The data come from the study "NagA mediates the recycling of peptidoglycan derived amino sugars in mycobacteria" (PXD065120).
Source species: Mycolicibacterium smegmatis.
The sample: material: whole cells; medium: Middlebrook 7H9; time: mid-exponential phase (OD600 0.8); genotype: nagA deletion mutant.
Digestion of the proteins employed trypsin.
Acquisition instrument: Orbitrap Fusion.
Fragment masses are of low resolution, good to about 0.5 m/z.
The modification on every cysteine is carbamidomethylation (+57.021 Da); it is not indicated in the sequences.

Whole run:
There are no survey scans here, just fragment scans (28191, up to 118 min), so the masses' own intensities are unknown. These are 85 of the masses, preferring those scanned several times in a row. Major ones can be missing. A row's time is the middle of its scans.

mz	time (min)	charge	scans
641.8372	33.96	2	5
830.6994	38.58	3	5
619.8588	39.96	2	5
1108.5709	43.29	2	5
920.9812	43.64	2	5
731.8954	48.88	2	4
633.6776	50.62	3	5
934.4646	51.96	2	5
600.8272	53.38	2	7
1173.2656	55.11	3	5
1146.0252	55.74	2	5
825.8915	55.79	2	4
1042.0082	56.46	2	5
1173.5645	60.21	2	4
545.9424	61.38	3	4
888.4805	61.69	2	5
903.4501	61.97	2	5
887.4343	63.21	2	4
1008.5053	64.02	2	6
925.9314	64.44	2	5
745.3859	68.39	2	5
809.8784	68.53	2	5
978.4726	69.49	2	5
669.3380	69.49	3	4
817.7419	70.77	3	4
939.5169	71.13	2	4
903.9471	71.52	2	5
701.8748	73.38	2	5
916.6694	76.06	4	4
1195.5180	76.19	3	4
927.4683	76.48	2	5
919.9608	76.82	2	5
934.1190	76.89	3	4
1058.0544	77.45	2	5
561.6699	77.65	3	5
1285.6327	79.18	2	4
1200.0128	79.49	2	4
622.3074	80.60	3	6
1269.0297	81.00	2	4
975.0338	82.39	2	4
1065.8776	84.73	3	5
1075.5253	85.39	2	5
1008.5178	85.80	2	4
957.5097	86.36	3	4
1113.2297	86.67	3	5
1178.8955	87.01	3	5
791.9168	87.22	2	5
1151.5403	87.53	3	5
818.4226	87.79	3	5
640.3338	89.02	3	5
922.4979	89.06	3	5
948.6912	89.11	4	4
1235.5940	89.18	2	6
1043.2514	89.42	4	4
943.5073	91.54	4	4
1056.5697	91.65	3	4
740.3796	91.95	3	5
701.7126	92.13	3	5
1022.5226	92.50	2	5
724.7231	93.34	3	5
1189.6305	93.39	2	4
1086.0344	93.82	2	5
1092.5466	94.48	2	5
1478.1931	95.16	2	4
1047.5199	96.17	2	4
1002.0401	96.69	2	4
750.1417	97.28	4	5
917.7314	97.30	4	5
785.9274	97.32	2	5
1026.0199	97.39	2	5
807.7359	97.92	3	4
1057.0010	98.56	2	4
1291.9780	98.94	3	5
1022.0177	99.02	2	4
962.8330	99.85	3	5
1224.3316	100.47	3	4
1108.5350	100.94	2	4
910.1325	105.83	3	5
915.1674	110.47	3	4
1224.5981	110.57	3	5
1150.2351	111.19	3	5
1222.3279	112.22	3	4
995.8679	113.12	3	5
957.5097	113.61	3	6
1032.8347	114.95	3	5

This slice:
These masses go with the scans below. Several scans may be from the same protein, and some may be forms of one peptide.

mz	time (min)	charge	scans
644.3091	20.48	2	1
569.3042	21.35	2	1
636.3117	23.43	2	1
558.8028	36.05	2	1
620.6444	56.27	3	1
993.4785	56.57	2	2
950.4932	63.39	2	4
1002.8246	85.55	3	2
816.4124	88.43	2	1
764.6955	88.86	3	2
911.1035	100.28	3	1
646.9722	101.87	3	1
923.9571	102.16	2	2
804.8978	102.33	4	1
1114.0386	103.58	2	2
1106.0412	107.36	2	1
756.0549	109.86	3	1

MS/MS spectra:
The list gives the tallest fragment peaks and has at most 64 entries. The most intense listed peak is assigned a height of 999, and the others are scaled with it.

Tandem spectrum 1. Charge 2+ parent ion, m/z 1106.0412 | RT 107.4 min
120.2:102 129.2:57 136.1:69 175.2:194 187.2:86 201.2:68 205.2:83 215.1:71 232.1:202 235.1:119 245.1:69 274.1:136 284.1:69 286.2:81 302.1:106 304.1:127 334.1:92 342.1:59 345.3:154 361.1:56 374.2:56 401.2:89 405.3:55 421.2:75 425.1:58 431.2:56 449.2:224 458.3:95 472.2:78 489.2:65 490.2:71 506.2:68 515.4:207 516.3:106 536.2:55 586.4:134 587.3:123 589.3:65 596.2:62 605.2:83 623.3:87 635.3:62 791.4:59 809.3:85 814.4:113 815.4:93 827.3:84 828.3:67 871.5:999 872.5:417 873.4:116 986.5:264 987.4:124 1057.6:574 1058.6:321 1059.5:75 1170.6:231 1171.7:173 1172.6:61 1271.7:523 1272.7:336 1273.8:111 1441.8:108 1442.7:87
Peak assignments: 232.1 (y2+ +GR), 345.3 (y3+ +L), 458.3 (y4+ +L), 515.4 (y5+ +G), 586.4 (y6+ +A), 814.4 (y8+ +PM), 871.5 (y9+ +G), 986.5 (y10+ +D), 1057.6 (y11+ +A), 1170.6 (y12+ +I), 1271.7 (y13+ +T), 1441.8 (y15+ +GI), 623.3 (b6+), 827.3 (b8+ +FG), 215.1 (y2-NH3+), 304.1 (b3-H2O+), 361.1 (b4-H2O+), 490.2 (b5-H2O+), 605.2 (b6-H2O+), 809.3 (b8-H2O+), 175.2 (y1+ or b2+), 120.2 (imm. F), 872.5 (y9+ iso1), 987.4 (y10+ iso1), 1058.6 (y11+ iso1), 1171.7 (y12+ iso1), 1272.7 (y13+ iso1), 1442.7 (y15+ iso1)
Putative peptide: SSFGEDFGITIADGPMAGLLGR (confidence 99%)

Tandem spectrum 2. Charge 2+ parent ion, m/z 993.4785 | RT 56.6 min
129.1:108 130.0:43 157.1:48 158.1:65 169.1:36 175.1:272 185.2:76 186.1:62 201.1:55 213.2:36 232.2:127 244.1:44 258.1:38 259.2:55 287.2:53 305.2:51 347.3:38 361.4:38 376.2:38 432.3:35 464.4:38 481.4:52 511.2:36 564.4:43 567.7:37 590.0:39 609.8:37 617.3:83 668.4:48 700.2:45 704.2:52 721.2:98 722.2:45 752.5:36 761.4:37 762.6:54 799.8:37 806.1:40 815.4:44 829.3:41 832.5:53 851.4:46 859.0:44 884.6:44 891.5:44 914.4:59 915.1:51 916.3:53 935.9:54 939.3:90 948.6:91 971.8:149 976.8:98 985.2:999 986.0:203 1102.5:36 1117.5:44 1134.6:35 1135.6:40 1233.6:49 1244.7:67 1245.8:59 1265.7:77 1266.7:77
Peak assignments: 175.1 (y1+ +R), 1265.7 (y12+), 721.2 (b6+), 891.5 (b8+ +GI), 1134.6 (b10+ +EN), 1233.6 (b11+ +V), 617.3 (b11++), 157.1 (y1-H2O+), 158.1 (y1-NH3+), 305.2 (y2-NH3+), 376.2 (y3-NH3+), 948.6 (y9-H2O+), 287.2 (b2-NH3+), 704.2 (b6-NH3+), 761.4 (b7-NH3+), 1117.5 (b10-NH3+), 129.1 (a1+), 564.4 (a5+), 722.2 (b6+ iso1), 1266.7 (y12+ iso1)
Putative peptide: RFCGAEGIENVTTASAFR (confidence 99%)

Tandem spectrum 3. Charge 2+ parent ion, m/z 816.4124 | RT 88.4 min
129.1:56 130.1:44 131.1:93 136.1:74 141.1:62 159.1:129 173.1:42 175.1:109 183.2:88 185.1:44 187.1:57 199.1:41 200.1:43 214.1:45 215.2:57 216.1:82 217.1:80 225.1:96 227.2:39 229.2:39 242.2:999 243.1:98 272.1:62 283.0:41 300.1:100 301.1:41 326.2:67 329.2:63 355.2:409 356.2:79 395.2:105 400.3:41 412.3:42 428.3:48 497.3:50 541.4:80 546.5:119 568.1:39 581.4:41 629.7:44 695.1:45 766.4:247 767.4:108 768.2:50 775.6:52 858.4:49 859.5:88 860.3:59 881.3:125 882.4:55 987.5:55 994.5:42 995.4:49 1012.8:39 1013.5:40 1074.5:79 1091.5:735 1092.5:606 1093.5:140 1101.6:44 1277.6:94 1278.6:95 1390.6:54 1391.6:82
Peak assignments: 175.1 (y1+ +R), 395.2 (y3+ +YG), 766.4 (y7+), 881.3 (y8+ +D), 994.5 (y9+ +I), 1091.5 (y10+ +P), 546.5 (y10++), 1277.6 (y11+ +W), 1390.6 (y12+ +L), 242.2 (b2+ +IQ), 355.2 (b3+ +L), 541.4 (b4+ +W), 215.2 (y2-NH3+), 1074.5 (y10-NH3+), 225.1 (b2-NH3+), 136.1 (imm. Y), 159.1 (imm. W), 356.2 (b3+ iso1), 767.4 (y7+ iso1), 882.4 (y8+ iso1), 1092.5 (y10+ iso1), 1278.6 (y11+ iso1)
Putative peptide: IQLWPIDANGEYGR (confidence 99%)

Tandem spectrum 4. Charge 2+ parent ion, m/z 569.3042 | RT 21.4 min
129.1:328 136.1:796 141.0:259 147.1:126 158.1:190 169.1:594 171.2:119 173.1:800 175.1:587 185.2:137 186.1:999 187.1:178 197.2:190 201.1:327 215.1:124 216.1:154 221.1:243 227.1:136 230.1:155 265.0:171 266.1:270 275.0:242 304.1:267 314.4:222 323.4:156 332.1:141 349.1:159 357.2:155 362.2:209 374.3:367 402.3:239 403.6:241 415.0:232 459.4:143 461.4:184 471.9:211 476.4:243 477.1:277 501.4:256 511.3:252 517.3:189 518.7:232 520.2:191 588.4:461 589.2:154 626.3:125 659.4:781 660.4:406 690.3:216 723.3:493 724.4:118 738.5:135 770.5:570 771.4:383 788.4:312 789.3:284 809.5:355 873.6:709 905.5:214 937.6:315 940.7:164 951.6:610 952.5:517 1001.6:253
Peak assignments: 175.1 (y1+ +R), 374.3 (y3+ +QA), 511.3 (y4+ +H), 626.3 (y5+ +D), 723.3 (y6+ +P), 362.2 (y6++), 937.6 (y8+ +LT), 201.1 (b2+ +TV), 314.4 (b3+ +L), 158.1 (y1-NH3+), 173.1 (a2+), 724.4 (y6+ iso1)
Putative peptide: TVLTPDHQAR (confidence 99%)

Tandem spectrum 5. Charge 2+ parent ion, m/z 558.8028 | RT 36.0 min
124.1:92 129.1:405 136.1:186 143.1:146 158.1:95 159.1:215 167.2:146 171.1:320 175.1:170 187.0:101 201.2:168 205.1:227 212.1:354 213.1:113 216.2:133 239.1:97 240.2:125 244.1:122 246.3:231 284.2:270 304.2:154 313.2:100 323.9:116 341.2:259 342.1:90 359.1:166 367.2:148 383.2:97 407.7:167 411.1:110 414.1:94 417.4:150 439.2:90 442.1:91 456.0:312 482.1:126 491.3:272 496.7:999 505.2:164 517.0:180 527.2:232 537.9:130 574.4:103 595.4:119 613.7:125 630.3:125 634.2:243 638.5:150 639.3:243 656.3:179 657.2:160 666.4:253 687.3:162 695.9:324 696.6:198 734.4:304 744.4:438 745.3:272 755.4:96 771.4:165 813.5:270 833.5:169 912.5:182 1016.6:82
Peak assignments: 175.1 (y1+ +R), 411.1 (y3+ +HV), 482.1 (y4+ +A), 595.4 (y5+ +I), 666.4 (y6+ +A), 813.5 (y7+ +F), 912.5 (y8+ +V), 205.1 (b2+ +GM[Oxidation]), 304.2 (b3+ +V), 158.1 (y1-NH3+), 187.0 (b2-H2O+)
Putative peptide: GM[Oxidation]VFAIAHVR (confidence 90%)

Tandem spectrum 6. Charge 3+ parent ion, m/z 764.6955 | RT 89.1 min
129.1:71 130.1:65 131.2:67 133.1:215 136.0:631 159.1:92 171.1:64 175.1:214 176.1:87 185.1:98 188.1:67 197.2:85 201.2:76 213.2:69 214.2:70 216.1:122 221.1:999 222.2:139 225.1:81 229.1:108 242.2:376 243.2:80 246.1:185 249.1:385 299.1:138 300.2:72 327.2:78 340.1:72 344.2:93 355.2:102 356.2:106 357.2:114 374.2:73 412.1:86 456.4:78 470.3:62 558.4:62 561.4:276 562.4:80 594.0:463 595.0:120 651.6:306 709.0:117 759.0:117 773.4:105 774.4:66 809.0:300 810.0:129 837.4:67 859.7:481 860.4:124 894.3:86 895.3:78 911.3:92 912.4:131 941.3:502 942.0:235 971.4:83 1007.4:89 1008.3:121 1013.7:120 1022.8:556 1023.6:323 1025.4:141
Peak assignments: 175.1 (y1+ +R), 561.4 (y4+ +TVW), 773.4 (y6+ +PD), 594.0 (y9++ +AWR), 651.6 (y10++ +D), 709.0 (y11++ +D), 859.7 (y14++ +TTV), 941.3 (y15++ +Y), 1022.8 (y16++ +Y), 249.1 (b2+ +TF), 412.1 (b3+ +Y), 344.2 (y2-NH3+), 1013.7 (y16-H2O++), 221.1 (a2+), 809.0 (b13++ or y13++), 136.0 (imm. Y), 159.1 (imm. W), 562.4 (y4+ iso1), 774.4 (y6+ iso1)
Putative peptide: TFYYTTVDDAWRPDTVWR (confidence 99%)

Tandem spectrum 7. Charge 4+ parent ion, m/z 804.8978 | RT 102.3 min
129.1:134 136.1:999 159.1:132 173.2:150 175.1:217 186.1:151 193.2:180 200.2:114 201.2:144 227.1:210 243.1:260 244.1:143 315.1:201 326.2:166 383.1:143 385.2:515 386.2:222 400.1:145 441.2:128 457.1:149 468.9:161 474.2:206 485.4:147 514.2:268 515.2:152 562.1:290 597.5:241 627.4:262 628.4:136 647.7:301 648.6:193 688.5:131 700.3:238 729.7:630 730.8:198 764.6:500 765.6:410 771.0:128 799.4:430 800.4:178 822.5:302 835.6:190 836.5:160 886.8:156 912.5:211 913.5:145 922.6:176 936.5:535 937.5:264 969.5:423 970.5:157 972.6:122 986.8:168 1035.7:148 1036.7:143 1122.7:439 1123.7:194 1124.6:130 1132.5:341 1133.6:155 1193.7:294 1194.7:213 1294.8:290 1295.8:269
Peak assignments: 175.1 (y1+ +R), 385.2 (y3+ +PL), 193.2 (y3++), 514.2 (y4+ +E), 627.4 (y5+ +L), 764.6 (y6+ +H), 835.6 (y7+ +A), 936.5 (y8+ +T), 468.9 (y8++), 1035.7 (y9+ +V), 1122.7 (y10+ +S), 1193.7 (y11+ +A), 597.5 (y11++), 1294.8 (y12+ +T), 729.7 (y13++ +Y), 886.8 (y16++ +ENA), 986.8 (y18++ +EA), 474.2 (b4+), 700.3 (b6+ +PE), 799.4 (b7+ +V), 400.1 (b7++), 912.5 (b8+ +I), 969.5 (b9+ +G), 485.4 (b9++), 1132.5 (b10+ +Y), 227.1 (b2-NH3+), 136.1 (imm. Y), 628.4 (y5+ iso1), 800.4 (b7+ iso1), 913.5 (b8+ iso1), 937.5 (y8+ iso1), 970.5 (b9+ iso1), 1123.7 (y10+ iso1), 1133.6 (b10+ iso1), 1194.7 (y11+ iso1)
Putative peptide: DKDDPEVIGYLEAENAYTASVTAHLEPLR (confidence 99%)

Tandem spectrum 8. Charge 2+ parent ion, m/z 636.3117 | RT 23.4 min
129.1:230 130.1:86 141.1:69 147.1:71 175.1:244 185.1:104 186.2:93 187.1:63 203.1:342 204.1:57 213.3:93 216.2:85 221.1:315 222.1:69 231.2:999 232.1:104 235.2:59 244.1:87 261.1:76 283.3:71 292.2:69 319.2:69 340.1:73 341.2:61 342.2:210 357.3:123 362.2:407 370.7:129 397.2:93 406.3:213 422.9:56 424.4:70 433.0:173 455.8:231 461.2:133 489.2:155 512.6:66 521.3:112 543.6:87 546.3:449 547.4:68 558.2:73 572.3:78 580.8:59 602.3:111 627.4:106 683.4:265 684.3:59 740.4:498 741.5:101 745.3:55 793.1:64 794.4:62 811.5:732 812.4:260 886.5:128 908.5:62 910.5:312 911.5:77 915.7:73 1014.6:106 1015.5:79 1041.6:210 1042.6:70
Peak assignments: 175.1 (y1+ +R), 319.2 (y3+ +SG), 489.2 (y5+ +GL), 546.3 (y6+ +G), 683.4 (y7+ +H), 342.2 (y7++), 740.4 (y8+ +G), 370.7 (y8++), 811.5 (y9+ +A), 406.3 (y9++), 910.5 (y10+ +V), 455.8 (y10++), 1041.6 (y11+ +M), 231.2 (b2+ +TE), 362.2 (b3+ +M), 461.2 (b4+ +V), 572.3 (b6-NH3+), 203.1 (a2+), 627.4 (p-H2O++), 547.4 (y6+ iso1), 684.3 (y7+ iso1), 741.5 (y8+ iso1), 812.4 (y9+ iso1), 911.5 (y10+ iso1), 1042.6 (y11+ iso1)
Putative peptide: TEMVAGHGGLSGR (confidence 99%)

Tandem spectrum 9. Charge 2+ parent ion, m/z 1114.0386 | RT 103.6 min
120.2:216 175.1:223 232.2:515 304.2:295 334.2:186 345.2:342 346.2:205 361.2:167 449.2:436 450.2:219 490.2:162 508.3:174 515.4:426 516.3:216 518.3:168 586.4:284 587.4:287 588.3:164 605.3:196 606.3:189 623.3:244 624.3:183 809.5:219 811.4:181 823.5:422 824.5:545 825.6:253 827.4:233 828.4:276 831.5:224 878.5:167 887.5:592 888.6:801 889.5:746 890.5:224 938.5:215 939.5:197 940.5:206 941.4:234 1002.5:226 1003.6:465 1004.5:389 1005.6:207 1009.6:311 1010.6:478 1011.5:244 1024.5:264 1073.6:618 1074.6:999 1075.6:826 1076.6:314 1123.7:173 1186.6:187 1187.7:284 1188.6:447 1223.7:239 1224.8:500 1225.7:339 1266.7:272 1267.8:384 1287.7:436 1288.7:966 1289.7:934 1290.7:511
Against scan 1, the neutral mass is about 15.99 Da heavier. Recurring here: that scan's b6+, b8+, y2+, y3+, y5+ and y6+. Shifted by that mass: that scan's y9+ to 887.5, y10+ to 1002.5, y11+ to 1073.6, y12+ to 1186.6, y13+ to 1287.7.
Peak assignments: 232.2 (y2+ +GR), 345.2 (y3+ +L), 515.4 (y5+ +GL), 586.4 (y6+ +A), 887.5 (y9+ +GPM[Oxidation]), 1002.5 (y10+ +D), 1073.6 (y11+ +A), 1186.6 (y12+ +I), 1287.7 (y13+ +T), 508.3 (b5+), 623.3 (b6+ +D), 827.4 (b8+ +FG), 940.5 (b9+ +I), 304.2 (b3-H2O+), 361.2 (b4-H2O+), 490.2 (b5-H2O+), 605.3 (b6-H2O+), 1024.5 (b10-NH3+), 175.1 (b2+ or y1+), 120.2 (imm. F)
Putative peptide: SSFGEDFGITIADGPM[Oxidation]AGLLGR (confidence 99%)

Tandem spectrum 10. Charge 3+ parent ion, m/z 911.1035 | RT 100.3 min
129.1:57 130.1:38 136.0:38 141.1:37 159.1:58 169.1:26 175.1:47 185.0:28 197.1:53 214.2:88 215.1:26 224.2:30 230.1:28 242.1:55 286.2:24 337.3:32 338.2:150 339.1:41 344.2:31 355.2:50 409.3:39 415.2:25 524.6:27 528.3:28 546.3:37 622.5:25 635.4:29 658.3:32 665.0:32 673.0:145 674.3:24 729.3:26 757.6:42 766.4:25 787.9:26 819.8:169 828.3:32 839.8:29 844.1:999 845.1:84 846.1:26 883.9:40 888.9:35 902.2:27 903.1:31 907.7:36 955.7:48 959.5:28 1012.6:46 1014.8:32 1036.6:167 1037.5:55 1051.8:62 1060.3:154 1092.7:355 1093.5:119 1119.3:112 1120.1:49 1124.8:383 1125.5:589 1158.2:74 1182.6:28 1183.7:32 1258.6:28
Peak assignments: 175.1 (y1+ +R), 546.3 (y5+), 959.5 (y9+), 844.1 (y17++), 1093.5 (b21++), 528.3 (y5-H2O+), 1182.6 (y12-H2O+), 338.2 (a3+), 136.0 (imm. Y), 159.1 (imm. W)
Putative peptide: DLHTGELYDDTITGIGAGGIWAADNR (confidence 90%)

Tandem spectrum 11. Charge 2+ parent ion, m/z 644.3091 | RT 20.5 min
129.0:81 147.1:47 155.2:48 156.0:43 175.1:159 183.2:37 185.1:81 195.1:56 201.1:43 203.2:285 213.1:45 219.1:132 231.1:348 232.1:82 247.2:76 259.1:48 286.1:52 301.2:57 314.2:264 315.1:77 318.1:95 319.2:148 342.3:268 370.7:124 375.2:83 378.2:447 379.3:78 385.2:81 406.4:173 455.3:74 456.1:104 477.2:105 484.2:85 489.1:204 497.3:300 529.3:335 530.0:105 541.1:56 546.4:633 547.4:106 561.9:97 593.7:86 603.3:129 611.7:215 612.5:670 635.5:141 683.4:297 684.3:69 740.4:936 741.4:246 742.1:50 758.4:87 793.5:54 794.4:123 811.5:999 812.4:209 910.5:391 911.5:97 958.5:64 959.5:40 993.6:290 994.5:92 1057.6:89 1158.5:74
Relative to scan 8, the neutral mass is about 15.99 Da heavier. The peaks in common include scan 8's y6+, y7+, y7++, y8+, y8++, y9+, y9++ and y10+. Shifted by that mass: that scan's b3+ to 378.2, b4+ to 477.2, y11+ to 1057.6.
Peak assignments: 175.1 (y1+ +R), 319.2 (y3+ +SG), 546.4 (y6+ +GGL), 683.4 (y7+ +H), 342.3 (y7++), 740.4 (y8+ +G), 370.7 (y8++), 811.5 (y9+ +A), 406.4 (y9++), 910.5 (y10+ +V), 1057.6 (y11+ +M[Oxidation]), 593.7 (y12++ +E), 231.1 (b2+ +TE), 378.2 (b3+ +M[Oxidation]), 477.2 (b4+ +V), 301.2 (y3-H2O+), 793.5 (y9-H2O+), 794.4 (y9-NH3+), 213.1 (b2-H2O+), 203.2 (a2+), 635.5 (p-H2O++), 379.3 (b3+ iso1), 547.4 (y6+ iso1), 684.3 (y7+ iso1), 741.4 (y8+ iso1), 812.4 (y9+ iso1), 911.5 (y10+ iso1)
Putative peptide: TEM[Oxidation]VAGHGGLSGR (confidence 99%)

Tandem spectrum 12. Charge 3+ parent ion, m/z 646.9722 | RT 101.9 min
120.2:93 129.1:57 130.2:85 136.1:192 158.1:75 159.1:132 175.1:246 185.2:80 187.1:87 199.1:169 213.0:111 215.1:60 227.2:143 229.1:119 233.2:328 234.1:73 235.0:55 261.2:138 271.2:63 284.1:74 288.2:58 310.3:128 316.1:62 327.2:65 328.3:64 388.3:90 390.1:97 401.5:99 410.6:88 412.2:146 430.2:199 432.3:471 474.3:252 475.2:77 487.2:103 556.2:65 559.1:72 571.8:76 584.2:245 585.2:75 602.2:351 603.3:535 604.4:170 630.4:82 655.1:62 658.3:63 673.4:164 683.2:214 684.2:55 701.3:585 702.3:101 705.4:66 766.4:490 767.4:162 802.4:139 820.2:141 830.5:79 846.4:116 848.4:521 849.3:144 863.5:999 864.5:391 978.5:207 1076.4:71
Peak assignments: 175.1 (y1+ +R), 288.2 (y2+ +L), 474.3 (y3+ +W), 603.3 (y4+ +E), 766.4 (y5+ +Y), 863.5 (y6+ +P), 432.3 (y6++), 978.5 (y7+ +D), 430.2 (b3+ +EYH), 487.2 (b4+ +G), 602.2 (b5+ +D), 701.3 (b6+ +V), 848.4 (b7+ +F), 1076.4 (b9+ +ID), 158.1 (y1-NH3+), 271.2 (y2-NH3+), 846.4 (y6-NH3+), 412.2 (b3-H2O+), 584.2 (b5-H2O+), 683.2 (b6-H2O+), 830.5 (b7-H2O+), 673.4 (a6+), 120.2 (imm. F), 136.1 (imm. Y), 159.1 (imm. W), 475.2 (y3+ iso1), 585.2 (b5-H2O+ iso1), 604.4 (y4+ iso1), 684.2 (b6-H2O+ iso1), 702.3 (b6+ iso1), 767.4 (y5+ iso1), 849.3 (b7+ iso1), 864.5 (y6+ iso1)
Putative peptide: EYHGDVFIDPYEWLR (confidence 99%)

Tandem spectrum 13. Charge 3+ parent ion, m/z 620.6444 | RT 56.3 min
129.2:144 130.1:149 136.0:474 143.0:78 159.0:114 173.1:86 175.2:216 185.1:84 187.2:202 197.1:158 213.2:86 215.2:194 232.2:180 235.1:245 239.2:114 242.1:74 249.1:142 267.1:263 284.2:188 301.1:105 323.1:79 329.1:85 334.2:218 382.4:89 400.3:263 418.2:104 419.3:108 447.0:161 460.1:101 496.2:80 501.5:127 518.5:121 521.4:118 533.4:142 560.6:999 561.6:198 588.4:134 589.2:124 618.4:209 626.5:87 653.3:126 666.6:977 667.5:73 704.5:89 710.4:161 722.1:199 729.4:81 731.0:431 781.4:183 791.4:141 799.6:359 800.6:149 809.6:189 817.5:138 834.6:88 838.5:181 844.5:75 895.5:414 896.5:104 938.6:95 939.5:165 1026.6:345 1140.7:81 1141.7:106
Peak assignments: 175.2 (y1+ +R), 232.2 (y2+ +G), 501.5 (y5+ +VGI), 834.6 (y7+ +FW), 418.2 (y7++), 496.2 (y8++ +R), 560.6 (y9++ +E), 666.6 (y11++ +PD), 731.0 (y12++ +E), 799.6 (y13++ +H), 400.3 (b3+ +VYH), 626.5 (b5+ +EP), 1026.6 (b8+ +DER), 215.2 (y2-NH3+), 382.4 (b3-H2O+), 136.0 (imm. Y), 159.0 (imm. W)
Putative peptide: VYHEPDERFWVGIGR (confidence 99%)

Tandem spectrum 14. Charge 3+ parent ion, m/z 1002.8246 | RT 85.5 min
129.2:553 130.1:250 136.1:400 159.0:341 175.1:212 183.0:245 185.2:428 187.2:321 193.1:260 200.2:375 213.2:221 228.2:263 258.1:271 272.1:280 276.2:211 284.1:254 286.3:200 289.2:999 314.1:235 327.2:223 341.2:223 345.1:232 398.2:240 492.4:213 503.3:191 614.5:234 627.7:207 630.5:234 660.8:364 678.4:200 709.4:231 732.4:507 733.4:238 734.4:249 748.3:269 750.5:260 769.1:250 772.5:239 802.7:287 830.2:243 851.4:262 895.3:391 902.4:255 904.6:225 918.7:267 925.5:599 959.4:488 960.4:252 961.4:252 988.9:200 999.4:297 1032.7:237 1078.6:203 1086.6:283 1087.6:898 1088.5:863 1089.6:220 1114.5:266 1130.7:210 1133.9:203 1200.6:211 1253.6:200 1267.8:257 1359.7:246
Peak assignments: 175.1 (y1+ +R), 289.2 (y2+ +N), 732.4 (y6+), 902.4 (y8+ +GI), 959.4 (y9+ +G), 1087.6 (y11+ +GA), 1200.6 (y12+ +I), 276.2 (b2+ +FK), 660.8 (b11++), 988.9 (b18++), 1359.7 (b26++), 272.1 (y2-NH3+), 258.1 (b2-H2O+), 136.1 (imm. Y), 159.0 (imm. W), 733.4 (y6+ iso1)
Putative peptide: FKDLHTGELYDDTITGIGAGGIWAADNR (confidence 90%)

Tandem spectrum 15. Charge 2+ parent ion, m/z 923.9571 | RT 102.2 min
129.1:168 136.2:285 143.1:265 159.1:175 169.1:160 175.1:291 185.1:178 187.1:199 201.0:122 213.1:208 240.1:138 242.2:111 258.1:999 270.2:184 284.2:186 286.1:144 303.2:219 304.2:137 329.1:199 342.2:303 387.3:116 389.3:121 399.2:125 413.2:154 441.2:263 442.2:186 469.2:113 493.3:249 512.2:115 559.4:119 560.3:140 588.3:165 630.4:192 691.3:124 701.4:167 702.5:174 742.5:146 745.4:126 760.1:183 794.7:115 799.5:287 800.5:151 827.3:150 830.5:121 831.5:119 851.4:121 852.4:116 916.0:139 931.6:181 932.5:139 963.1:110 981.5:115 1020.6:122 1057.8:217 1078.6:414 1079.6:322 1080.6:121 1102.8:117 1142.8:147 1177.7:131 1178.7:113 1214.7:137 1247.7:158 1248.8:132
Peak assignments: 389.3 (y3+ +IEK), 559.4 (y5+ +GL), 630.4 (y6+ +A), 701.4 (y7+ +A), 830.5 (y8+ +E), 931.6 (y9+ +T), 1078.6 (y10+ +F), 1177.7 (y11+ +V), 760.1 (y14++ +PDE), 143.1 (b2+ +AA), 258.1 (b3+ +D), 329.1 (b4+ +A), 129.1 (y1-H2O+), 240.1 (b3-H2O+), 1079.6 (y10+ iso1), 1178.7 (y11+ iso1)
Putative peptide: AADAPDEVFTEAAGLIEK (confidence 99%)

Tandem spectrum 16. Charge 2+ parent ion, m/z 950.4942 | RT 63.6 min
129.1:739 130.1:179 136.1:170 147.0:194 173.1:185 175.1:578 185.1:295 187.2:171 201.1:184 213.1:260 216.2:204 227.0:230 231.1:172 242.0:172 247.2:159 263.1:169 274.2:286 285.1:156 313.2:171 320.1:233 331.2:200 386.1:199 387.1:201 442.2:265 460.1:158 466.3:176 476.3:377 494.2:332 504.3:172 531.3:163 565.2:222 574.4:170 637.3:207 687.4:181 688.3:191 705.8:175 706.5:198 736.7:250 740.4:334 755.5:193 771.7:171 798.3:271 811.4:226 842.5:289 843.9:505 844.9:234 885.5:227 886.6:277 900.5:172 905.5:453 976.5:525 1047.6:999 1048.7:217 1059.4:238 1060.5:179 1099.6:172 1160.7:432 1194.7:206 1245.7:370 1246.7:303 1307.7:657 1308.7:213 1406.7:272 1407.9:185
Peak assignments: 274.2 (y2+ +VR), 905.5 (y9+), 976.5 (y10+ +A), 1047.6 (y11+ +A), 1160.7 (y12+ +I), 1307.7 (y13+ +F), 1406.7 (y14+ +V), 331.2 (b3+ +SDK), 494.2 (b4+ +Y), 740.4 (b6+ +VF), 185.1 (b2-H2O+), 313.2 (b3-H2O+), 476.3 (b4-H2O+), 466.3 (a4+), 565.2 (a5+), 175.1 (y1+ or a2+), 136.1 (imm. Y), 1048.7 (y11+ iso1), 1308.7 (y13+ iso1)
Putative peptide: SDKYVFIAAGSAVTSEVR (confidence 99%)

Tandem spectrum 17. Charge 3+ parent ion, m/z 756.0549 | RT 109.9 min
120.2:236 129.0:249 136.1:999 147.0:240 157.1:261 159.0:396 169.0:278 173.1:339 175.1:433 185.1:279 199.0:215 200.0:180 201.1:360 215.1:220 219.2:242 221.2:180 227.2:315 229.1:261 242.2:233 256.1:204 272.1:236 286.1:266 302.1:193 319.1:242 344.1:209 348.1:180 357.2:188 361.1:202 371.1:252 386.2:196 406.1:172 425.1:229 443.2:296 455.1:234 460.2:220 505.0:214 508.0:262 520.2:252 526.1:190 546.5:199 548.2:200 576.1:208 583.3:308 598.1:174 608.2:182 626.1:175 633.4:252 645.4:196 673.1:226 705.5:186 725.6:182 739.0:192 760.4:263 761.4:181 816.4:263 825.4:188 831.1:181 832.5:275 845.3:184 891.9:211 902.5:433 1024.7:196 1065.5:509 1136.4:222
Peak assignments: 175.1 (y1+ +R), 361.1 (y2+ +W), 460.2 (y3+ +V), 645.4 (y5+ +NA), 845.3 (y7+ +AE), 902.5 (y8+ +G), 1065.5 (y9+ +Y), 1136.4 (y10+ +A), 185.1 (b2+ +AL), 548.2 (b5+ +YAE), 760.4 (b7+ +VL), 157.1 (a2+ or y1-H2O+), 136.1 (imm. Y), 159.0 (imm. W)
Putative peptide: ALYAEVLEQLAYGAENAVWR (confidence 99%)

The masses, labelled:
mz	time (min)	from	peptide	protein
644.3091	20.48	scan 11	TEM[Oxidation]VAGHGGLSGR	Protease 2 (A0R4H9)
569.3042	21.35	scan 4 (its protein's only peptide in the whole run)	TVLTPDHQAR	Uncharacterized protein (A0R492) (rests on one peptide)
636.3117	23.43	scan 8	TEMVAGHGGLSGR	Protease 2 (A0R4H9)
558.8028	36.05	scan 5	GM[Oxidation]VFAIAHVR	Protease 2 (A0R4H9)
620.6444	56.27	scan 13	VYHEPDERFWVGIGR	Protease 2 (A0R4H9)
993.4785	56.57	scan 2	RFCGAEGIENVTTASAFR	tpx
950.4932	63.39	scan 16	SDKYVFIAAGSAVTSEVR	Protease 2 (A0R4H9)
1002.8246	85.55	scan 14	FKDLHTGELYDDTITGIGAGGIWAADNR	Protease 2 (A0R4H9)
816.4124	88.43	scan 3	IQLWPIDANGEYGR	Protease 2 (A0R4H9)
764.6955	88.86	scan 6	TFYYTTVDDAWRPDTVWR	Protease 2 (A0R4H9)
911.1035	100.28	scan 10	DLHTGELYDDTITGIGAGGIWAADNR	Protease 2 (A0R4H9)
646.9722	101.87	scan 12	EYHGDVFIDPYEWLR	Protease 2 (A0R4H9)
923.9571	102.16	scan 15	AADAPDEVFTEAAGLIEK	Acyl-coenzyme A thioesterase THEM4 (I7G9X3)
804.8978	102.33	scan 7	DKDDPEVIGYLEAENAYTASVTAHLEPLR	Protease 2 (A0R4H9)
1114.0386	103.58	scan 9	SSFGEDFGITIADGPM[Oxidation]AGLLGR	tpx
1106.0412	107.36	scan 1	SSFGEDFGITIADGPMAGLLGR	tpx
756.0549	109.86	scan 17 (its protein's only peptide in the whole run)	ALYAEVLEQLAYGAENAVWR	Linear primary-alkylsulfatase (A0R5W9) (rests on one peptide)

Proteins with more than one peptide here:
- Scans 1, 2 and 9: 2 peptides of Thiol peroxidase (tpx, A0QXZ5). These scans cover residues 91-130 of its 164 residues.
- Scans 3, 5, 6, 7, 8, 10, 11, 12, 13, 14 and 16: 10 peptides of Protease 2 (MSMEG_5839, A0R4H9). These scans cover residues 20-63, 174-219, 231-245, 248-265, 359-372, 496-505 and 669-681 of its 718 residues.